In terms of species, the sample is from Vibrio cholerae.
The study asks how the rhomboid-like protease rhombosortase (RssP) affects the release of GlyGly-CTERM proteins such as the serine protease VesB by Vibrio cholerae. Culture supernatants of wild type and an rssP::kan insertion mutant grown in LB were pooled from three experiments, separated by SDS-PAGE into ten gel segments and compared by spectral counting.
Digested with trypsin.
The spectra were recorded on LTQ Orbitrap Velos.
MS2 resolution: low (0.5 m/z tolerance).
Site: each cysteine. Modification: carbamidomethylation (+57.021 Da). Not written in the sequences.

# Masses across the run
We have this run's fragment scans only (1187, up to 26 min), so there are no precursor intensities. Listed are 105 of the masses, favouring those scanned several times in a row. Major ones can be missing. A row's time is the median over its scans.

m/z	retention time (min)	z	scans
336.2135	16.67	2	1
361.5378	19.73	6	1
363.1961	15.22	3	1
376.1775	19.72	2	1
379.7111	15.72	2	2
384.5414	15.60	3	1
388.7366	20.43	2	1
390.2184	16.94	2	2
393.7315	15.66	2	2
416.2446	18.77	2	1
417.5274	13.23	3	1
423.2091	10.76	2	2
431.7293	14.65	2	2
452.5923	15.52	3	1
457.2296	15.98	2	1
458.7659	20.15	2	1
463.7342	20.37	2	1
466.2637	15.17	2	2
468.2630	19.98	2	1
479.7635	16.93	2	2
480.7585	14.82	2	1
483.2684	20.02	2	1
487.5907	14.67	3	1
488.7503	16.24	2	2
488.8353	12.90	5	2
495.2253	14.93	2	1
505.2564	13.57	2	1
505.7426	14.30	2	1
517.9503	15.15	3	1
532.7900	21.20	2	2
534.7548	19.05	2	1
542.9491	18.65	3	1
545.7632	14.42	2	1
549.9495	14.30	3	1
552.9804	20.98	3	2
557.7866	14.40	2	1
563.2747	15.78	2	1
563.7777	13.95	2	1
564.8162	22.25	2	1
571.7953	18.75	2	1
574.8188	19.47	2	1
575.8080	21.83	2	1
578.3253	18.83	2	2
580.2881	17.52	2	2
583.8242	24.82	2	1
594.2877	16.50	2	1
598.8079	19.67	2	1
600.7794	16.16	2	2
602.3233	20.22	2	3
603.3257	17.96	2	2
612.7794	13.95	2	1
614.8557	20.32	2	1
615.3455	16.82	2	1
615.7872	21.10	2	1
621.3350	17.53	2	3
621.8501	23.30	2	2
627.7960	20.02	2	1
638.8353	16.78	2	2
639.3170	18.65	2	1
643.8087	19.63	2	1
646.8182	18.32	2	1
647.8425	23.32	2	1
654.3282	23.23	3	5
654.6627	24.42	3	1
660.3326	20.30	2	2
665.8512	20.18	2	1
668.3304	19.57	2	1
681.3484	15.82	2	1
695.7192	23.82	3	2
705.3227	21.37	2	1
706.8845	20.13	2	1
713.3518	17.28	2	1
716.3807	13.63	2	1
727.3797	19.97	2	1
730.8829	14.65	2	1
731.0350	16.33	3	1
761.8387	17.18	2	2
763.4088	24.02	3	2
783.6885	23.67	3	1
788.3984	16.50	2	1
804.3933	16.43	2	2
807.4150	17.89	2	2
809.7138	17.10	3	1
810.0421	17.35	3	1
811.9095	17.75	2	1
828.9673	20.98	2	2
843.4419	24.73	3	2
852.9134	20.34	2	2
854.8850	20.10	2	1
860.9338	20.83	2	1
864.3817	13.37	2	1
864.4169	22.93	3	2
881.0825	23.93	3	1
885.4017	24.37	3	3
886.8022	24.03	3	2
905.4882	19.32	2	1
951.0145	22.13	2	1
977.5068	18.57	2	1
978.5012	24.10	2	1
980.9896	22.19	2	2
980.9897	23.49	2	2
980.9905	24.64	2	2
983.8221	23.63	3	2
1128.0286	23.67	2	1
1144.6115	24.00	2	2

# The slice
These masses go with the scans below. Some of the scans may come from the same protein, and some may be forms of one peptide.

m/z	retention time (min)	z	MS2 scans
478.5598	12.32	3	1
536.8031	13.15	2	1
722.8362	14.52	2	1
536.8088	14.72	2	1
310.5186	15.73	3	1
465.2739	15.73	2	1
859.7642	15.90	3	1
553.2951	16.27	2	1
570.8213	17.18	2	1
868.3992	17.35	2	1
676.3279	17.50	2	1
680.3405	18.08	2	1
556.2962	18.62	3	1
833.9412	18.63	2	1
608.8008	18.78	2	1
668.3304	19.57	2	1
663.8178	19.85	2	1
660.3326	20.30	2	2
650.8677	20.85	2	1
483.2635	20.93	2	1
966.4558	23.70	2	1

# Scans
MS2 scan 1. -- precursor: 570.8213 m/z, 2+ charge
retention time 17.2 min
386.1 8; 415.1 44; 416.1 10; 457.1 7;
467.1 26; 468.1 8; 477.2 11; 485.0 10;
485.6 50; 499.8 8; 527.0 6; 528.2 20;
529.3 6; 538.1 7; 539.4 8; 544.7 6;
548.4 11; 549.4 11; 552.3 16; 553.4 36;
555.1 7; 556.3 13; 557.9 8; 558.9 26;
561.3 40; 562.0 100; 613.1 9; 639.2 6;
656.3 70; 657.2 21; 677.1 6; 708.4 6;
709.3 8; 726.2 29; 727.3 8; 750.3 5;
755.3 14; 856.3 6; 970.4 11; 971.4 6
Fragment matches:
* 415.1 = y4
* 528.2 = y5 +L
* 656.3 = y6 +Q
* 755.3 = y7 +V
* 856.3 = y8 +T
* 970.4 = y9 +N
* 485.6 = y9++
* 386.1 = b4
* 613.1 = b6 +VQ
* 726.2 = b7 +L
* 639.2 = y6-NH3
* 467.1 = b5-H2O
* 708.4 = b7-H2O
* 709.3 = b7-NH3
* 457.1 = a5
* 562.0 = p-H2O++
* 416.1 = y4 13C
* 529.3 = y5 13C
* 657.2 = y6 13C
* 727.3 = b7 13C
* 971.4 = y9 13C
Assignment: AVNTVQLPNGK (confident, 99%)

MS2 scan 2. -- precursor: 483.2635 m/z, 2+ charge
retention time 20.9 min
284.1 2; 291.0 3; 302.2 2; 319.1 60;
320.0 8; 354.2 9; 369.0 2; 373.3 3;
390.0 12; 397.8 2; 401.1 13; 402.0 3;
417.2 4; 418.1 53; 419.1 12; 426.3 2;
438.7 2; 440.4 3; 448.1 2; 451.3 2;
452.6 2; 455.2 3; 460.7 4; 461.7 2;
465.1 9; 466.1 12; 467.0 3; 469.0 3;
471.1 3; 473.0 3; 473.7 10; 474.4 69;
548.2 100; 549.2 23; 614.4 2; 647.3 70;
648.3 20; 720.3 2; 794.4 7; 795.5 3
Fragment matches:
* 451.3 = y3 +YIR
* 548.2 = y4 +P
* 647.3 = y5 +V
* 794.4 = y6 +F
* 319.1 = b3 +NGF
* 418.1 = b4 +V
* 401.1 = b4-NH3
* 291.0 = a3
* 474.4 = p-H2O++
* 402.0 = b4-NH3 13C
* 419.1 = b4 13C
* 549.2 = y4 13C
* 648.3 = y5 13C
* 795.5 = y6 13C
Assignment: NGFVPYIR (confident, 99%)

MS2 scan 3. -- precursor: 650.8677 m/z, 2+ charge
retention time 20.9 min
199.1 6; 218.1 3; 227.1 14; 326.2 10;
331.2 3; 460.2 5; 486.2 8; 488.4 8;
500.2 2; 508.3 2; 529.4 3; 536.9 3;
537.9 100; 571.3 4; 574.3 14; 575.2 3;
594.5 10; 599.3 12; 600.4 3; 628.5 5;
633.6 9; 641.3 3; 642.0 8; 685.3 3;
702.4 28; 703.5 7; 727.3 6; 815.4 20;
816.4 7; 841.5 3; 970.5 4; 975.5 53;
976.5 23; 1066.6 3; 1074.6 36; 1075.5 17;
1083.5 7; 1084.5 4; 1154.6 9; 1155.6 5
Fragment matches:
* 218.1 = y2 +AK
* 331.2 = y3 +I
* 460.2 = y4 +E
* 574.3 = y5 +N
* 702.4 = y6 +Q
* 815.4 = y7 +I
* 975.5 = y8 +C
* 488.4 = y8++
* 1074.6 = y9 +V
* 537.9 = y9++
* 594.5 = y10++ +L
* 227.1 = b2 +IL
* 326.2 = b3 +V
* 486.2 = b4 +C
* 599.3 = b5 +I
* 727.3 = b6 +Q
* 841.5 = b7 +N
* 970.5 = b8 +E
* 1083.5 = b9 +I
* 1154.6 = b10 +A
* 685.3 = y6-NH3
* 1066.6 = b9-NH3
* 199.1 = a2
* 571.3 = a5
* 642.0 = p-H2O++
* 575.2 = y5 13C
* 600.4 = b5 13C
* 703.5 = y6 13C
* 816.4 = y7 13C
* 976.5 = y8 13C
* 1075.5 = y9 13C
* 1084.5 = b9 13C
* 1155.6 = b10 13C
Assignment: ILVCIQNEIAK (confident, 99%)

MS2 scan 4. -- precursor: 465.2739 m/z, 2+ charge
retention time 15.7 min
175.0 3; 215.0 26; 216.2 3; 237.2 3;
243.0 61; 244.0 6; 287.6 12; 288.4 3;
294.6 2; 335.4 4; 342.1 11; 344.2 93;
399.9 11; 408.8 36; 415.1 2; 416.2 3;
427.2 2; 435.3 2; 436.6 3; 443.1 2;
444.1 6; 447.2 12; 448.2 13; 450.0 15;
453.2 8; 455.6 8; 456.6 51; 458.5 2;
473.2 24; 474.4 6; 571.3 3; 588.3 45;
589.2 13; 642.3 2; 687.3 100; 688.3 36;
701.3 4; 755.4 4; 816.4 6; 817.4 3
Fragment matches:
* 175.0 = y1 +R
* 416.2 = y3 +KL
* 473.2 = y4 +G
* 237.2 = y4++
* 588.3 = y5 +D
* 294.6 = y5++
* 687.3 = y6 +V
* 344.2 = y6++
* 816.4 = y7 +E
* 408.8 = y7++
* 243.0 = b2 +IE
* 342.1 = b3 +V
* 642.3 = b6 +DGK
* 755.4 = b7 +L
* 571.3 = y5-NH3
* 399.9 = y7-H2O++
* 215.0 = a2
* 456.6 = p-H2O++
* 474.4 = y4 13C
* 589.2 = y5 13C
* 688.3 = y6 13C
* 817.4 = y7 13C
Assignment: IEVDGKLR (confident, 99%)

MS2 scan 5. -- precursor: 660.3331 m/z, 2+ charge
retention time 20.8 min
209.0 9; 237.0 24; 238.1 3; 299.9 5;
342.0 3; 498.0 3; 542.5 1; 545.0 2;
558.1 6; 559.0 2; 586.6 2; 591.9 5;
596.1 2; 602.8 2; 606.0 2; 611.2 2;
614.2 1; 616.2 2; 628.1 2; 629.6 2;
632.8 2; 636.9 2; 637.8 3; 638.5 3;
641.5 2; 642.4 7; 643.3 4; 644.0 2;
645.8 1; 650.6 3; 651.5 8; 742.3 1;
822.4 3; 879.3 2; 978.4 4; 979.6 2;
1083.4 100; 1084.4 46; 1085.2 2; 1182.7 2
Fragment matches:
* 342.0 = y3 +HGE
* 498.0 = y5 +GV
* 1083.4 = y10
* 591.9 = y11++ +V
* 237.0 = b2 +HV
* 822.4 = b7
* 879.3 = b8 +G
* 978.4 = b9 +V
* 558.1 = b10++ +H
* 209.0 = a2
* 651.5 = p-H2O++
* 979.6 = b9 13C
* 1084.4 = y10 13C
Assignment: HVPMMLIGVHGE (confident, 99%)

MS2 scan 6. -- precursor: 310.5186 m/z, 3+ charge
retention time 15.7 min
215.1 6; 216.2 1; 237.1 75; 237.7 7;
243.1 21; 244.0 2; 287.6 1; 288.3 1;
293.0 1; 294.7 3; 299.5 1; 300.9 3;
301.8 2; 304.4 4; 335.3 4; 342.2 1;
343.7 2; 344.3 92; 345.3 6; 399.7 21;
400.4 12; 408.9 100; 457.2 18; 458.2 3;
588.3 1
Same neutral mass as scan 4, in a different charge state and at about the same time. Recurring here: that scan's b2, y4++, y5, y5++, y6++ and y7++.
Fragment matches:
* 237.1 = y4++
* 588.3 = y5 +D
* 294.7 = y5++
* 344.3 = y6++ +V
* 408.9 = y7++ +E
* 243.1 = b2 +IE
* 457.2 = b4 +VD
* 335.3 = y6-H2O++
* 399.7 = y7-H2O++
* 400.4 = y7-NH3++
* 215.1 = a2
* 458.2 = b4 13C
Assignment: IEVDGKLR (confident, 98%)

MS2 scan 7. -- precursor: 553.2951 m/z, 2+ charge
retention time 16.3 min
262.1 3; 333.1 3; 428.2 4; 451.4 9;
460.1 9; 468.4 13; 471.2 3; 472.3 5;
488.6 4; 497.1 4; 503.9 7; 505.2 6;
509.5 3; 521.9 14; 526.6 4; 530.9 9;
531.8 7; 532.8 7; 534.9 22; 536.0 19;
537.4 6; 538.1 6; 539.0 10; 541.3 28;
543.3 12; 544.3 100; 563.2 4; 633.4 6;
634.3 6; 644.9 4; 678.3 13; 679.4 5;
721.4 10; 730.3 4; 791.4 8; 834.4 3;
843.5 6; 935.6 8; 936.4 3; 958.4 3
Fragment matches:
* 262.1 = y2 +SR
* 333.1 = y3 +A
* 505.2 = y5 +TA
* 721.4 = y7 +SE
* 834.4 = y8 +L
* 935.6 = y9 +T
* 468.4 = y9++
* 472.3 = b5
* 544.3 = p-H2O++
* 936.4 = y9 13C
Assignment: AVTLSETAASR (confident, 99%)

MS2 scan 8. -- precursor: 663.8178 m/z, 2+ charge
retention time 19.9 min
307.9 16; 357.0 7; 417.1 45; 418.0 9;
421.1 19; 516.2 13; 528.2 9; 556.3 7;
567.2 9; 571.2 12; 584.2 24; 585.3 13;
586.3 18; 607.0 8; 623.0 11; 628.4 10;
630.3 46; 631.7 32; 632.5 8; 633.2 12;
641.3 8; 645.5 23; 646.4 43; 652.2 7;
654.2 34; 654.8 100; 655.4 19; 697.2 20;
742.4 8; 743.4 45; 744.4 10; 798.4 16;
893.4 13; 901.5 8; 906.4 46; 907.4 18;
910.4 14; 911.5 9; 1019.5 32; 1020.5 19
Fragment matches:
* 417.1 = y4
* 516.2 = y5 +V
* 630.3 = y6 +N
* 743.4 = y7 +I
* 906.4 = y8 +Y
* 1019.5 = y9 +L
* 307.9 = b2 +CM(ox)
* 421.1 = b3 +L
* 584.2 = b4 +Y
* 697.2 = b5 +I
* 910.4 = b7 +NV
* 893.4 = b7-NH3
* 556.3 = a4
* 654.8 = p-H2O++
* 418.0 = y4 13C
* 744.4 = y7 13C
* 907.4 = y8 13C
* 911.5 = b7 13C
* 1020.5 = y9 13C
Assignment: CM(ox)LYINVGGQR (confident, 99%)

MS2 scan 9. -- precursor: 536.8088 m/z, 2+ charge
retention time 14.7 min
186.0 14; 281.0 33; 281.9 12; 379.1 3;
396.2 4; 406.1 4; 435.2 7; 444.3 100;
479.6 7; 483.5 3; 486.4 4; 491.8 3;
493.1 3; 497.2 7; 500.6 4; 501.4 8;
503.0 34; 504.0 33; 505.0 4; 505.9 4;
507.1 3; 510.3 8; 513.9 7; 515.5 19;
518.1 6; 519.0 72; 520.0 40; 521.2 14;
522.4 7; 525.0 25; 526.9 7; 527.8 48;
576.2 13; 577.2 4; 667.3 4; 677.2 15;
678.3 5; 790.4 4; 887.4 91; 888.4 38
Fragment matches:
* 406.1 = y4
* 519.0 = y5 +L
* 576.2 = y6 +G
* 677.2 = y7 +T
* 790.4 = y8 +I
* 887.4 = y9 +P
* 444.3 = y9++
* 186.0 = b2 +GK
* 396.2 = b4 +PI
* 497.2 = b5 +T
* 667.3 = b7 +GL
* 379.1 = b4-NH3
* 527.8 = p-H2O++
* 577.2 = y6 13C
* 678.3 = y7 13C
* 888.4 = y9 13C
Assignment: GKPITGLSGSR (confident, 99%)

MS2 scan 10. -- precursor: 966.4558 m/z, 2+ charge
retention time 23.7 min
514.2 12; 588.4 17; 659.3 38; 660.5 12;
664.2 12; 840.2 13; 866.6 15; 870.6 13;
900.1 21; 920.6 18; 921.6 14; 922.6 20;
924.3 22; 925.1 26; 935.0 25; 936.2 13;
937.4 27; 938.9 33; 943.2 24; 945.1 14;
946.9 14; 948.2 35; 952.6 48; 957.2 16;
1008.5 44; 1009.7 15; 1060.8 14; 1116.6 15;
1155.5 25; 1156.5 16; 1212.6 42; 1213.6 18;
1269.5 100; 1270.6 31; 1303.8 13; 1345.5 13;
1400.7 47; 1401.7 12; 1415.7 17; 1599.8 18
Fragment matches:
* 588.4 = y6
* 659.3 = y7 +A
* 1008.5 = y10 +SYV
* 1155.5 = y11 +F
* 1212.6 = y12 +G
* 1269.5 = y13 +G
* 1400.7 = y14 +M
* 924.3 = b9
* 1415.7 = b14
* 1599.8 = b16 +AL
* 514.2 = b5-H2O
* 660.5 = y7 13C
* 1156.5 = y11 13C
* 1213.6 = y12 13C
* 1270.6 = y13 13C
* 1401.7 = y14 13C
Assignment: SDSLEMGGFSYVAAALADK (confident, 99%)

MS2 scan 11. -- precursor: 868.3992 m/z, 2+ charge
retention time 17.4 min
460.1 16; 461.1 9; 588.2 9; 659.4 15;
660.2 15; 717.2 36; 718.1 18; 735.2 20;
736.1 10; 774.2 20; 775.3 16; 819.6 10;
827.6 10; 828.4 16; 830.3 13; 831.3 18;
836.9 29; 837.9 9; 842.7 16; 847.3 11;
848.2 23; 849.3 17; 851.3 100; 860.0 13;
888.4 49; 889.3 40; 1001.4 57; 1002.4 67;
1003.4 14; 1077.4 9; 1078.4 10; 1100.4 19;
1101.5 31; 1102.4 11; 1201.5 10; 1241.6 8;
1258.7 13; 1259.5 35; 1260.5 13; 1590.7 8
Fragment matches:
* 588.2 = y5
* 659.4 = y6 +A
* 774.2 = y7 +D
* 888.4 = y8 +N
* 1001.4 = y9 +L
* 1100.4 = y10 +V
* 1201.5 = y11 +T
* 1258.7 = y12 +G
* 735.2 = b8
* 848.2 = b9 +L
* 1077.4 = b11 +ND
* 1241.6 = y12-NH3
* 717.2 = b8-H2O
* 830.3 = b9-H2O
* 1259.5 = b13-NH3
* 460.1 = y4 or b5-H2O
* 718.1 = b8-H2O 13C
* 736.1 = b8 13C
* 1260.5 = b13-NH3 13C
Assignment: SGDM(ox)AGTVLNDAQNQAK (confident, 99%)

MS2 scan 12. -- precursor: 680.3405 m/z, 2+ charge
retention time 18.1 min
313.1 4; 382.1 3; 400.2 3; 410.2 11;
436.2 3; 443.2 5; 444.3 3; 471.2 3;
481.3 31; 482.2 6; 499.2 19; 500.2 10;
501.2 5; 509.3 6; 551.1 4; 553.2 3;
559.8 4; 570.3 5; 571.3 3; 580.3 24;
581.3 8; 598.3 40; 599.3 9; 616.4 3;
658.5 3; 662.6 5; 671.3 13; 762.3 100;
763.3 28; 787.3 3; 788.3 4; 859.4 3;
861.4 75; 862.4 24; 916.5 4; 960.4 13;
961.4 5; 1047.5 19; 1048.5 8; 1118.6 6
Fragment matches:
* 436.2 = y4
* 762.3 = y7 +PND
* 861.4 = y8 +V
* 960.4 = y9 +V
* 1047.5 = y10 +S
* 1118.6 = y11 +A
* 559.8 = y11++
* 616.4 = y12++ +I
* 313.1 = b4
* 400.2 = b5 +S
* 499.2 = b6 +V
* 598.3 = b7 +V
* 580.3 = b7-H2O
* 471.2 = a6
* 570.3 = a7
* 671.3 = p-H2O++
* 581.3 = b7-H2O 13C
* 599.3 = b7 13C
* 763.3 = y7 13C
* 862.4 = y8 13C
* 961.4 = y9 13C
* 1048.5 = y10 13C
Assignment: AGIASVVPNDSSDK (confident, 99%)

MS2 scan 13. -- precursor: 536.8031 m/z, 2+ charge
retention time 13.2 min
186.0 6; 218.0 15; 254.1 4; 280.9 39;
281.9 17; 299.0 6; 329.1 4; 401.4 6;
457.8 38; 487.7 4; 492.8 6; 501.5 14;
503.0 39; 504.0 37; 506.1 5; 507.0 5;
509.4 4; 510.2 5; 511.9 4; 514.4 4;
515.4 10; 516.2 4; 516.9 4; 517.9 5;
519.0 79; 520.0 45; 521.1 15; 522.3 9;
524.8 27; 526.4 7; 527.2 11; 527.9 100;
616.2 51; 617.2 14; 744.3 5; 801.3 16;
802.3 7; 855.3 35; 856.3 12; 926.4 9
Fragment matches:
* 218.0 = y2 +AK
* 519.0 = y5 +ATE
* 616.2 = y6 +P
* 744.3 = y7 +K
* 801.3 = y8 +G
* 457.8 = y9++ +L
* 501.5 = y10++ +S
* 855.3 = b9
* 926.4 = b10 +A
* 254.1 = b3-H2O
* 527.9 = p-H2O++
* 617.2 = y6 13C
* 802.3 = y8 13C
* 856.3 = b9 13C
Assignment: ASLGKPATEAK (confident, 99%)

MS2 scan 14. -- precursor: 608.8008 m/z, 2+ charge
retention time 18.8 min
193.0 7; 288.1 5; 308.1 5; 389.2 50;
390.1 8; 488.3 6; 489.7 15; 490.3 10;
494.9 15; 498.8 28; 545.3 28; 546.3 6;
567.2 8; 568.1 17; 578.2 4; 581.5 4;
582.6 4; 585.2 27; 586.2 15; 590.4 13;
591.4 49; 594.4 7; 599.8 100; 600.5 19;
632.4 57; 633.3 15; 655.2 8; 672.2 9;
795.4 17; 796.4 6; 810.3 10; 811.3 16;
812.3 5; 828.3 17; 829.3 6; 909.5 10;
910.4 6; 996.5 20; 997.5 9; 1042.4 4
Fragment matches:
* 288.1 = y2 +LR
* 389.2 = y3 +T
* 488.3 = y4 +V
* 545.3 = y5 +G
* 632.4 = y6 +S
* 795.4 = y7 +Y
* 909.5 = y8 +N
* 996.5 = y9 +S
* 498.8 = y9++
* 308.1 = b3 +GYS
* 585.2 = b5 +NY
* 672.2 = b6 +S
* 828.3 = b8 +GV
* 1042.4 = b10 +TL
* 567.2 = b5-H2O
* 568.1 = b5-NH3
* 655.2 = b6-NH3
* 810.3 = b8-H2O
* 811.3 = b8-NH3
* 193.0 = a2
* 599.8 = p-H2O++
* 390.1 = y3 13C
* 546.3 = y5 13C
* 633.3 = y6 13C
* 796.4 = y7 13C
* 812.3 = b8-NH3 13C
* 829.3 = b8 13C
* 910.4 = y8 13C
* 997.5 = y9 13C
Assignment: GYSNYSGVTLR (confident, 99%)

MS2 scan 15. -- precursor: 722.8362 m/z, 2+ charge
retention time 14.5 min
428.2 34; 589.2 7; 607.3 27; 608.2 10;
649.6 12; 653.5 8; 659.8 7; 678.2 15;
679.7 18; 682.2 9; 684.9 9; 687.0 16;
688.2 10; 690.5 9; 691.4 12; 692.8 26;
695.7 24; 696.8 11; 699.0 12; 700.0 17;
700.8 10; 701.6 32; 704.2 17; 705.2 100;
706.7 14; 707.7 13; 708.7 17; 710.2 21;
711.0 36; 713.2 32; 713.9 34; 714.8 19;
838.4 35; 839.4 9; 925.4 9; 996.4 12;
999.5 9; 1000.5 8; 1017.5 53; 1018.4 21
Fragment matches:
* 607.3 = y6
* 678.2 = y7 +A
* 1017.5 = y10 +PQN
* 428.2 = b4
* 653.5 = b6 +PQ
* 838.4 = b8 +NA
* 925.4 = b9 +S
* 996.4 = b10 +A
* 589.2 = y6-H2O
* 999.5 = y10-H2O
* 713.9 = p-H2O++
* 608.2 = y6 13C
* 839.4 = b8 13C
* 1018.4 = y10 13C
Assignment: LNAEPQNASASNTQ (probable, 90%)

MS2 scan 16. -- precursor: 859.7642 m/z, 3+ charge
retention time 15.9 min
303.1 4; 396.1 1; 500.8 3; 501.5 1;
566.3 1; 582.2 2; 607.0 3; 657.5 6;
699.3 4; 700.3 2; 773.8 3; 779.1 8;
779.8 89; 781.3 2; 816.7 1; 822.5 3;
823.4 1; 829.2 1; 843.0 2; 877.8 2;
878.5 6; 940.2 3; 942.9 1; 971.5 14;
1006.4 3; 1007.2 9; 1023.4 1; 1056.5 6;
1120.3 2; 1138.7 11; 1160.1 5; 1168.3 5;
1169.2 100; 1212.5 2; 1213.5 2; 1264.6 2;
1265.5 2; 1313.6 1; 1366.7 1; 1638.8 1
Fragment matches:
* 303.1 = y2 +KR
* 699.3 = y6
* 500.8 = y9++ +ATE
* 607.0 = y11++ +PD
* 1313.6 = y12 +T
* 657.5 = y12++
* 779.1 = y14++ +QD
* 877.8 = y16++ +PT
* 1006.4 = y19++ +AGE
* 779.8 = y23+++
* 822.5 = y24+++ +K
* 1264.6 = b13
* 940.2 = b19++
* 700.3 = y6 13C
Assignment: LKPGAVAGEPTQDTPDATEPSPDKR (confident, 99%)

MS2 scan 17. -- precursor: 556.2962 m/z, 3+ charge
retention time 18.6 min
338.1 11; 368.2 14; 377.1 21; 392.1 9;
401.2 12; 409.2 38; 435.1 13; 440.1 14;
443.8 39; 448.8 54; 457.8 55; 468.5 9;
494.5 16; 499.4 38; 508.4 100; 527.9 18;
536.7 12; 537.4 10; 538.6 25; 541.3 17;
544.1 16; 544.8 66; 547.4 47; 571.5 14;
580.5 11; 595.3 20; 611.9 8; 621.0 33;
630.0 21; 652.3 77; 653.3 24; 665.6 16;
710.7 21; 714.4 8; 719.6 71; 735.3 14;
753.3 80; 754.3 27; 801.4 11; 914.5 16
Fragment matches:
* 338.1 = y2 +YR
* 409.2 = y3 +A
* 595.3 = y5 +SV
* 652.3 = y6 +G
* 753.3 = y7 +T
* 377.1 = y7++
* 541.3 = y10++ +QSI
* 719.6 = y13++ +DKI
* 714.4 = b6
* 801.4 = b7 +S
* 401.2 = b7++
* 914.5 = b8 +I
* 457.8 = b8++
* 536.7 = b10++ +TG
* 580.5 = b11++ +S
* 630.0 = b12++ +V
* 665.6 = b13++ +A
* 735.3 = y7-H2O
* 448.8 = b8-H2O++
* 499.4 = b9-H2O++
* 527.9 = b10-H2O++
* 571.5 = b11-H2O++
* 621.0 = b12-H2O++
* 508.4 = y4 or b9++
* 653.3 = y6 13C
* 754.3 = y7 13C
Assignment: TQDKIQSITGSVAYR (confident, 99%)

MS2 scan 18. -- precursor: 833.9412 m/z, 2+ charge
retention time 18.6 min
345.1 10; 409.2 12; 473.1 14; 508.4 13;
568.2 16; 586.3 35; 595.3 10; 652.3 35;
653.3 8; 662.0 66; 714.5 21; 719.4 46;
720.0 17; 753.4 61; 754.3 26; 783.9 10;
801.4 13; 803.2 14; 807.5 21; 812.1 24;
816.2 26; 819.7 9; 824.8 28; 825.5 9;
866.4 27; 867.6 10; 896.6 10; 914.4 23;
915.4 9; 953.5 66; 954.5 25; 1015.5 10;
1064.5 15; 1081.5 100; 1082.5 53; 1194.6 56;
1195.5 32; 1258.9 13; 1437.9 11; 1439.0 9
The same neutral mass as scan 17, in a different charge state and at about the same time. Shared peaks include that scan's b6, b7, b8, y3, y5, y6, y7 and y13++.
Fragment matches:
* 409.2 = y3 +AYR
* 595.3 = y5 +SV
* 652.3 = y6 +G
* 753.4 = y7 +T
* 866.4 = y8 +I
* 953.5 = y9 +S
* 1081.5 = y10 +Q
* 1194.6 = y11 +I
* 662.0 = y12++ +K
* 1437.9 = y13 +D
* 719.4 = y13++
* 345.1 = b3 +TQD
* 586.3 = b5 +KI
* 714.5 = b6 +Q
* 801.4 = b7 +S
* 914.4 = b8 +I
* 1015.5 = b9 +T
* 1064.5 = y10-NH3
* 568.2 = b5-H2O
* 508.4 = y4 or b9++
* 824.8 = p-H2O++
* 653.3 = y6 13C
* 754.3 = y7 13C
* 867.6 = y8 13C
* 915.4 = b8 13C
* 954.5 = y9 13C
* 1082.5 = y10 13C
* 1195.5 = y11 13C
* 1439.0 = y13 13C
Assignment: TQDKIQSITGSVAYR (confident, 99%)

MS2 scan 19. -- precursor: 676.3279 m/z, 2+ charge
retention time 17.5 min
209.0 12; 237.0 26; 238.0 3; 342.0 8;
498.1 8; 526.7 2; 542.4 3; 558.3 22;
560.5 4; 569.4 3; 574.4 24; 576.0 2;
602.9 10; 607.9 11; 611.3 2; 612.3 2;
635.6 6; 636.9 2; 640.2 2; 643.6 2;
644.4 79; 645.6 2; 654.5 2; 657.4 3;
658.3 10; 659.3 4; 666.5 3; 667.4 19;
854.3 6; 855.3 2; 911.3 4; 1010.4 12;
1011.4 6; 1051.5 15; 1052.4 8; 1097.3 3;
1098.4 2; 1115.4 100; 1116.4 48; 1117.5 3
Relative to scan 5, this peptide measures about 31.99 Da heavier. Recurring here: scan 5's b2, y3 and y5. Shifted by that mass, divided by the ion's charge: that scan's b7 to 854.3, b8 to 911.3, b9 to 1010.4, b10++ to 574.4, y10 to 1115.4.
Fragment matches:
* 342.0 = y3 +HGE
* 498.1 = y5 +GV
* 611.3 = y6 +I
* 1115.4 = y10
* 558.3 = y10++
* 607.9 = y11++ +V
* 237.0 = b2 +HV
* 854.3 = b7
* 911.3 = b8 +G
* 1010.4 = b9 +V
* 574.4 = b10++ +H
* 602.9 = b11++ +G
* 209.0 = a2
* 667.4 = p-H2O++
* 855.3 = b7 13C
* 1011.4 = b9 13C
* 1116.4 = y10 13C
Assignment: HVPM(ox)M(ox)LIGVHGE (confident, 98%)

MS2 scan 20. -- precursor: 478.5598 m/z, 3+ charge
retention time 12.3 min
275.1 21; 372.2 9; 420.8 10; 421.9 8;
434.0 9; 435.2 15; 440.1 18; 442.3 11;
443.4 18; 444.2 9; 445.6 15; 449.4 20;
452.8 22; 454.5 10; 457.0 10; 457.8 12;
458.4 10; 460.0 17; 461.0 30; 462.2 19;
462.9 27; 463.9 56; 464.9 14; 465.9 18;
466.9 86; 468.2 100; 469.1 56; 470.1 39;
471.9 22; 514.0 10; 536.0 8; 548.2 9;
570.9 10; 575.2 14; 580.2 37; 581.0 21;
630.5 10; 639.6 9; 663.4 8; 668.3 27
Fragment matches:
* 275.1 = y2 +KK
* 461.0 = y4 +AD
* 548.2 = y5 +S
* 663.4 = y6 +D
* 449.4 = y8++ +AY
* 575.2 = y10++ +HD
* 639.6 = y11++ +Q
* 580.2 = b11++
* 444.2 = b8++ or y4-NH3
Assignment: VGQHDAYDSADKK (confident, 99%)

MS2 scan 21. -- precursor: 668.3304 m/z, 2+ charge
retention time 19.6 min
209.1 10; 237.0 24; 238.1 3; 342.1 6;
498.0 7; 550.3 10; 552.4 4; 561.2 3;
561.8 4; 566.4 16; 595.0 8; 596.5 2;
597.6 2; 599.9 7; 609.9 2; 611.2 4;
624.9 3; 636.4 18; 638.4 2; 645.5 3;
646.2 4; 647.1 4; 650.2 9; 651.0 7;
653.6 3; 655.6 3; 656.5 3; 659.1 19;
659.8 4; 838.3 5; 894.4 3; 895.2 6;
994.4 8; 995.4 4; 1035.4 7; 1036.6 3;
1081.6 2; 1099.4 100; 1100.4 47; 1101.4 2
Compared with scan 19, this peptide measures about 15.99 Da lighter. The peaks in common include scan 19's b2, y3, y5 and y6. Moved by the same mass, divided by the ion's charge: that scan's b7 to 838.3, b9 to 994.4, b10++ to 566.4, y10 to 1099.4, y10++ to 550.3.
Fragment matches:
* 342.1 = y3 +HGE
* 498.0 = y5 +GV
* 611.2 = y6 +I
* 1099.4 = y10
* 550.3 = y10++
* 599.9 = y11++ +V
* 237.0 = b2 +HV
* 838.3 = b7
* 994.4 = b9 +GV
* 566.4 = b10++ +H
* 209.1 = a2
* 595.0 = b11++ or b5-NH3
* 659.1 = p-H2O++
* 995.4 = b9 13C
* 1100.4 = y10 13C
Assignment: HVPMM(ox)LIGVHGE (likely, 75%); else HVPM(ox)MLIGVHGE (unlikely, 25%)
The site of the modification is ambiguous.

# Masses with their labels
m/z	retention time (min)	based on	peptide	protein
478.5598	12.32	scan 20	VGQHDAYDSADKK	chiP
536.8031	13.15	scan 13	ASLGKPATEAK	DUF4426 domain-containing protein (A0A2R8EEQ7)
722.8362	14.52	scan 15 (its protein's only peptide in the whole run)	LNAEPQNASASNTQ	Lipoprotein (A0A544GFF2) (rests on one peptide)
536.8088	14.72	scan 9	GKPITGLSGSR	hap
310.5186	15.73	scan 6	IEVDGKLR	Lipo-like protein (A0A085R6Z2)
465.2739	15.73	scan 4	IEVDGKLR	Lipo-like protein (A0A085R6Z2)
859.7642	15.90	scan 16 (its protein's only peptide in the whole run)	LKPGAVAGEPTQDTPDATEPSPDKR	odhB (rests on one peptide)
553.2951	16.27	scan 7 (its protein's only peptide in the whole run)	AVTLSETAASR	iscA (rests on one peptide)
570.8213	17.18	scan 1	AVNTVQLPNGK	hap
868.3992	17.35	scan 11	SGDM(ox)AGTVLNDAQNQAK	Autoinducer 2-binding periplasmic protein LuxP (Q9KSD3)
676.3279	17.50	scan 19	HVPM(ox)M(ox)LIGVHGE	Lipo-like protein (A0A085R6Z2)
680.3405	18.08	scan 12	AGIASVVPNDSSDK	ompW
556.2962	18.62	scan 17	TQDKIQSITGSVAYR	Lipo-like protein (A0A085R6Z2)
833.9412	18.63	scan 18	TQDKIQSITGSVAYR	Lipo-like protein (A0A085R6Z2)
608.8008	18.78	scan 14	GYSNYSGVTLR	hap
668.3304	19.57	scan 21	HVPMM(ox)LIGVHGE (site uncertain)	Lipo-like protein (A0A085R6Z2)
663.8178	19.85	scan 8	CM(ox)LYINVGGQR	tsiV3
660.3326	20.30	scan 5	HVPMMLIGVHGE	Lipo-like protein (A0A085R6Z2)
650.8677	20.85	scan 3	ILVCIQNEIAK	tsiV3
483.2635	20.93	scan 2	NGFVPYIR	chiP
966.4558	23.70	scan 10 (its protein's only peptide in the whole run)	SDSLEMGGFSYVAAALADK	flaE (rests on one peptide)

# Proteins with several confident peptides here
- Scans 1, 9 and 14: 3 peptides of Hemagglutinin/proteinase (hap, P24153). These scans cover residues 56-66, 516-526 and 597-607 of its 609 residues.
- Scans 2 and 20: 2 peptides of Chitoporin (chiP, A0A0H6Q2Y0). These scans cover residues 318-338 of its 349 residues.
- Scans 3 and 8: 2 peptides of Antitoxin protein TsiV3 (tsiV3, Q9KN41). These scans cover residues 38-48 and 82-92 of its 122 residues.
- Scans 4, 5, 6, 17, 18, 19 and 21: 3 peptides of Lipo-like protein (BC353_15970, A0A085R6Z2). These scans cover residues 28-42, 107-114 and 132-143 of its 143 residues.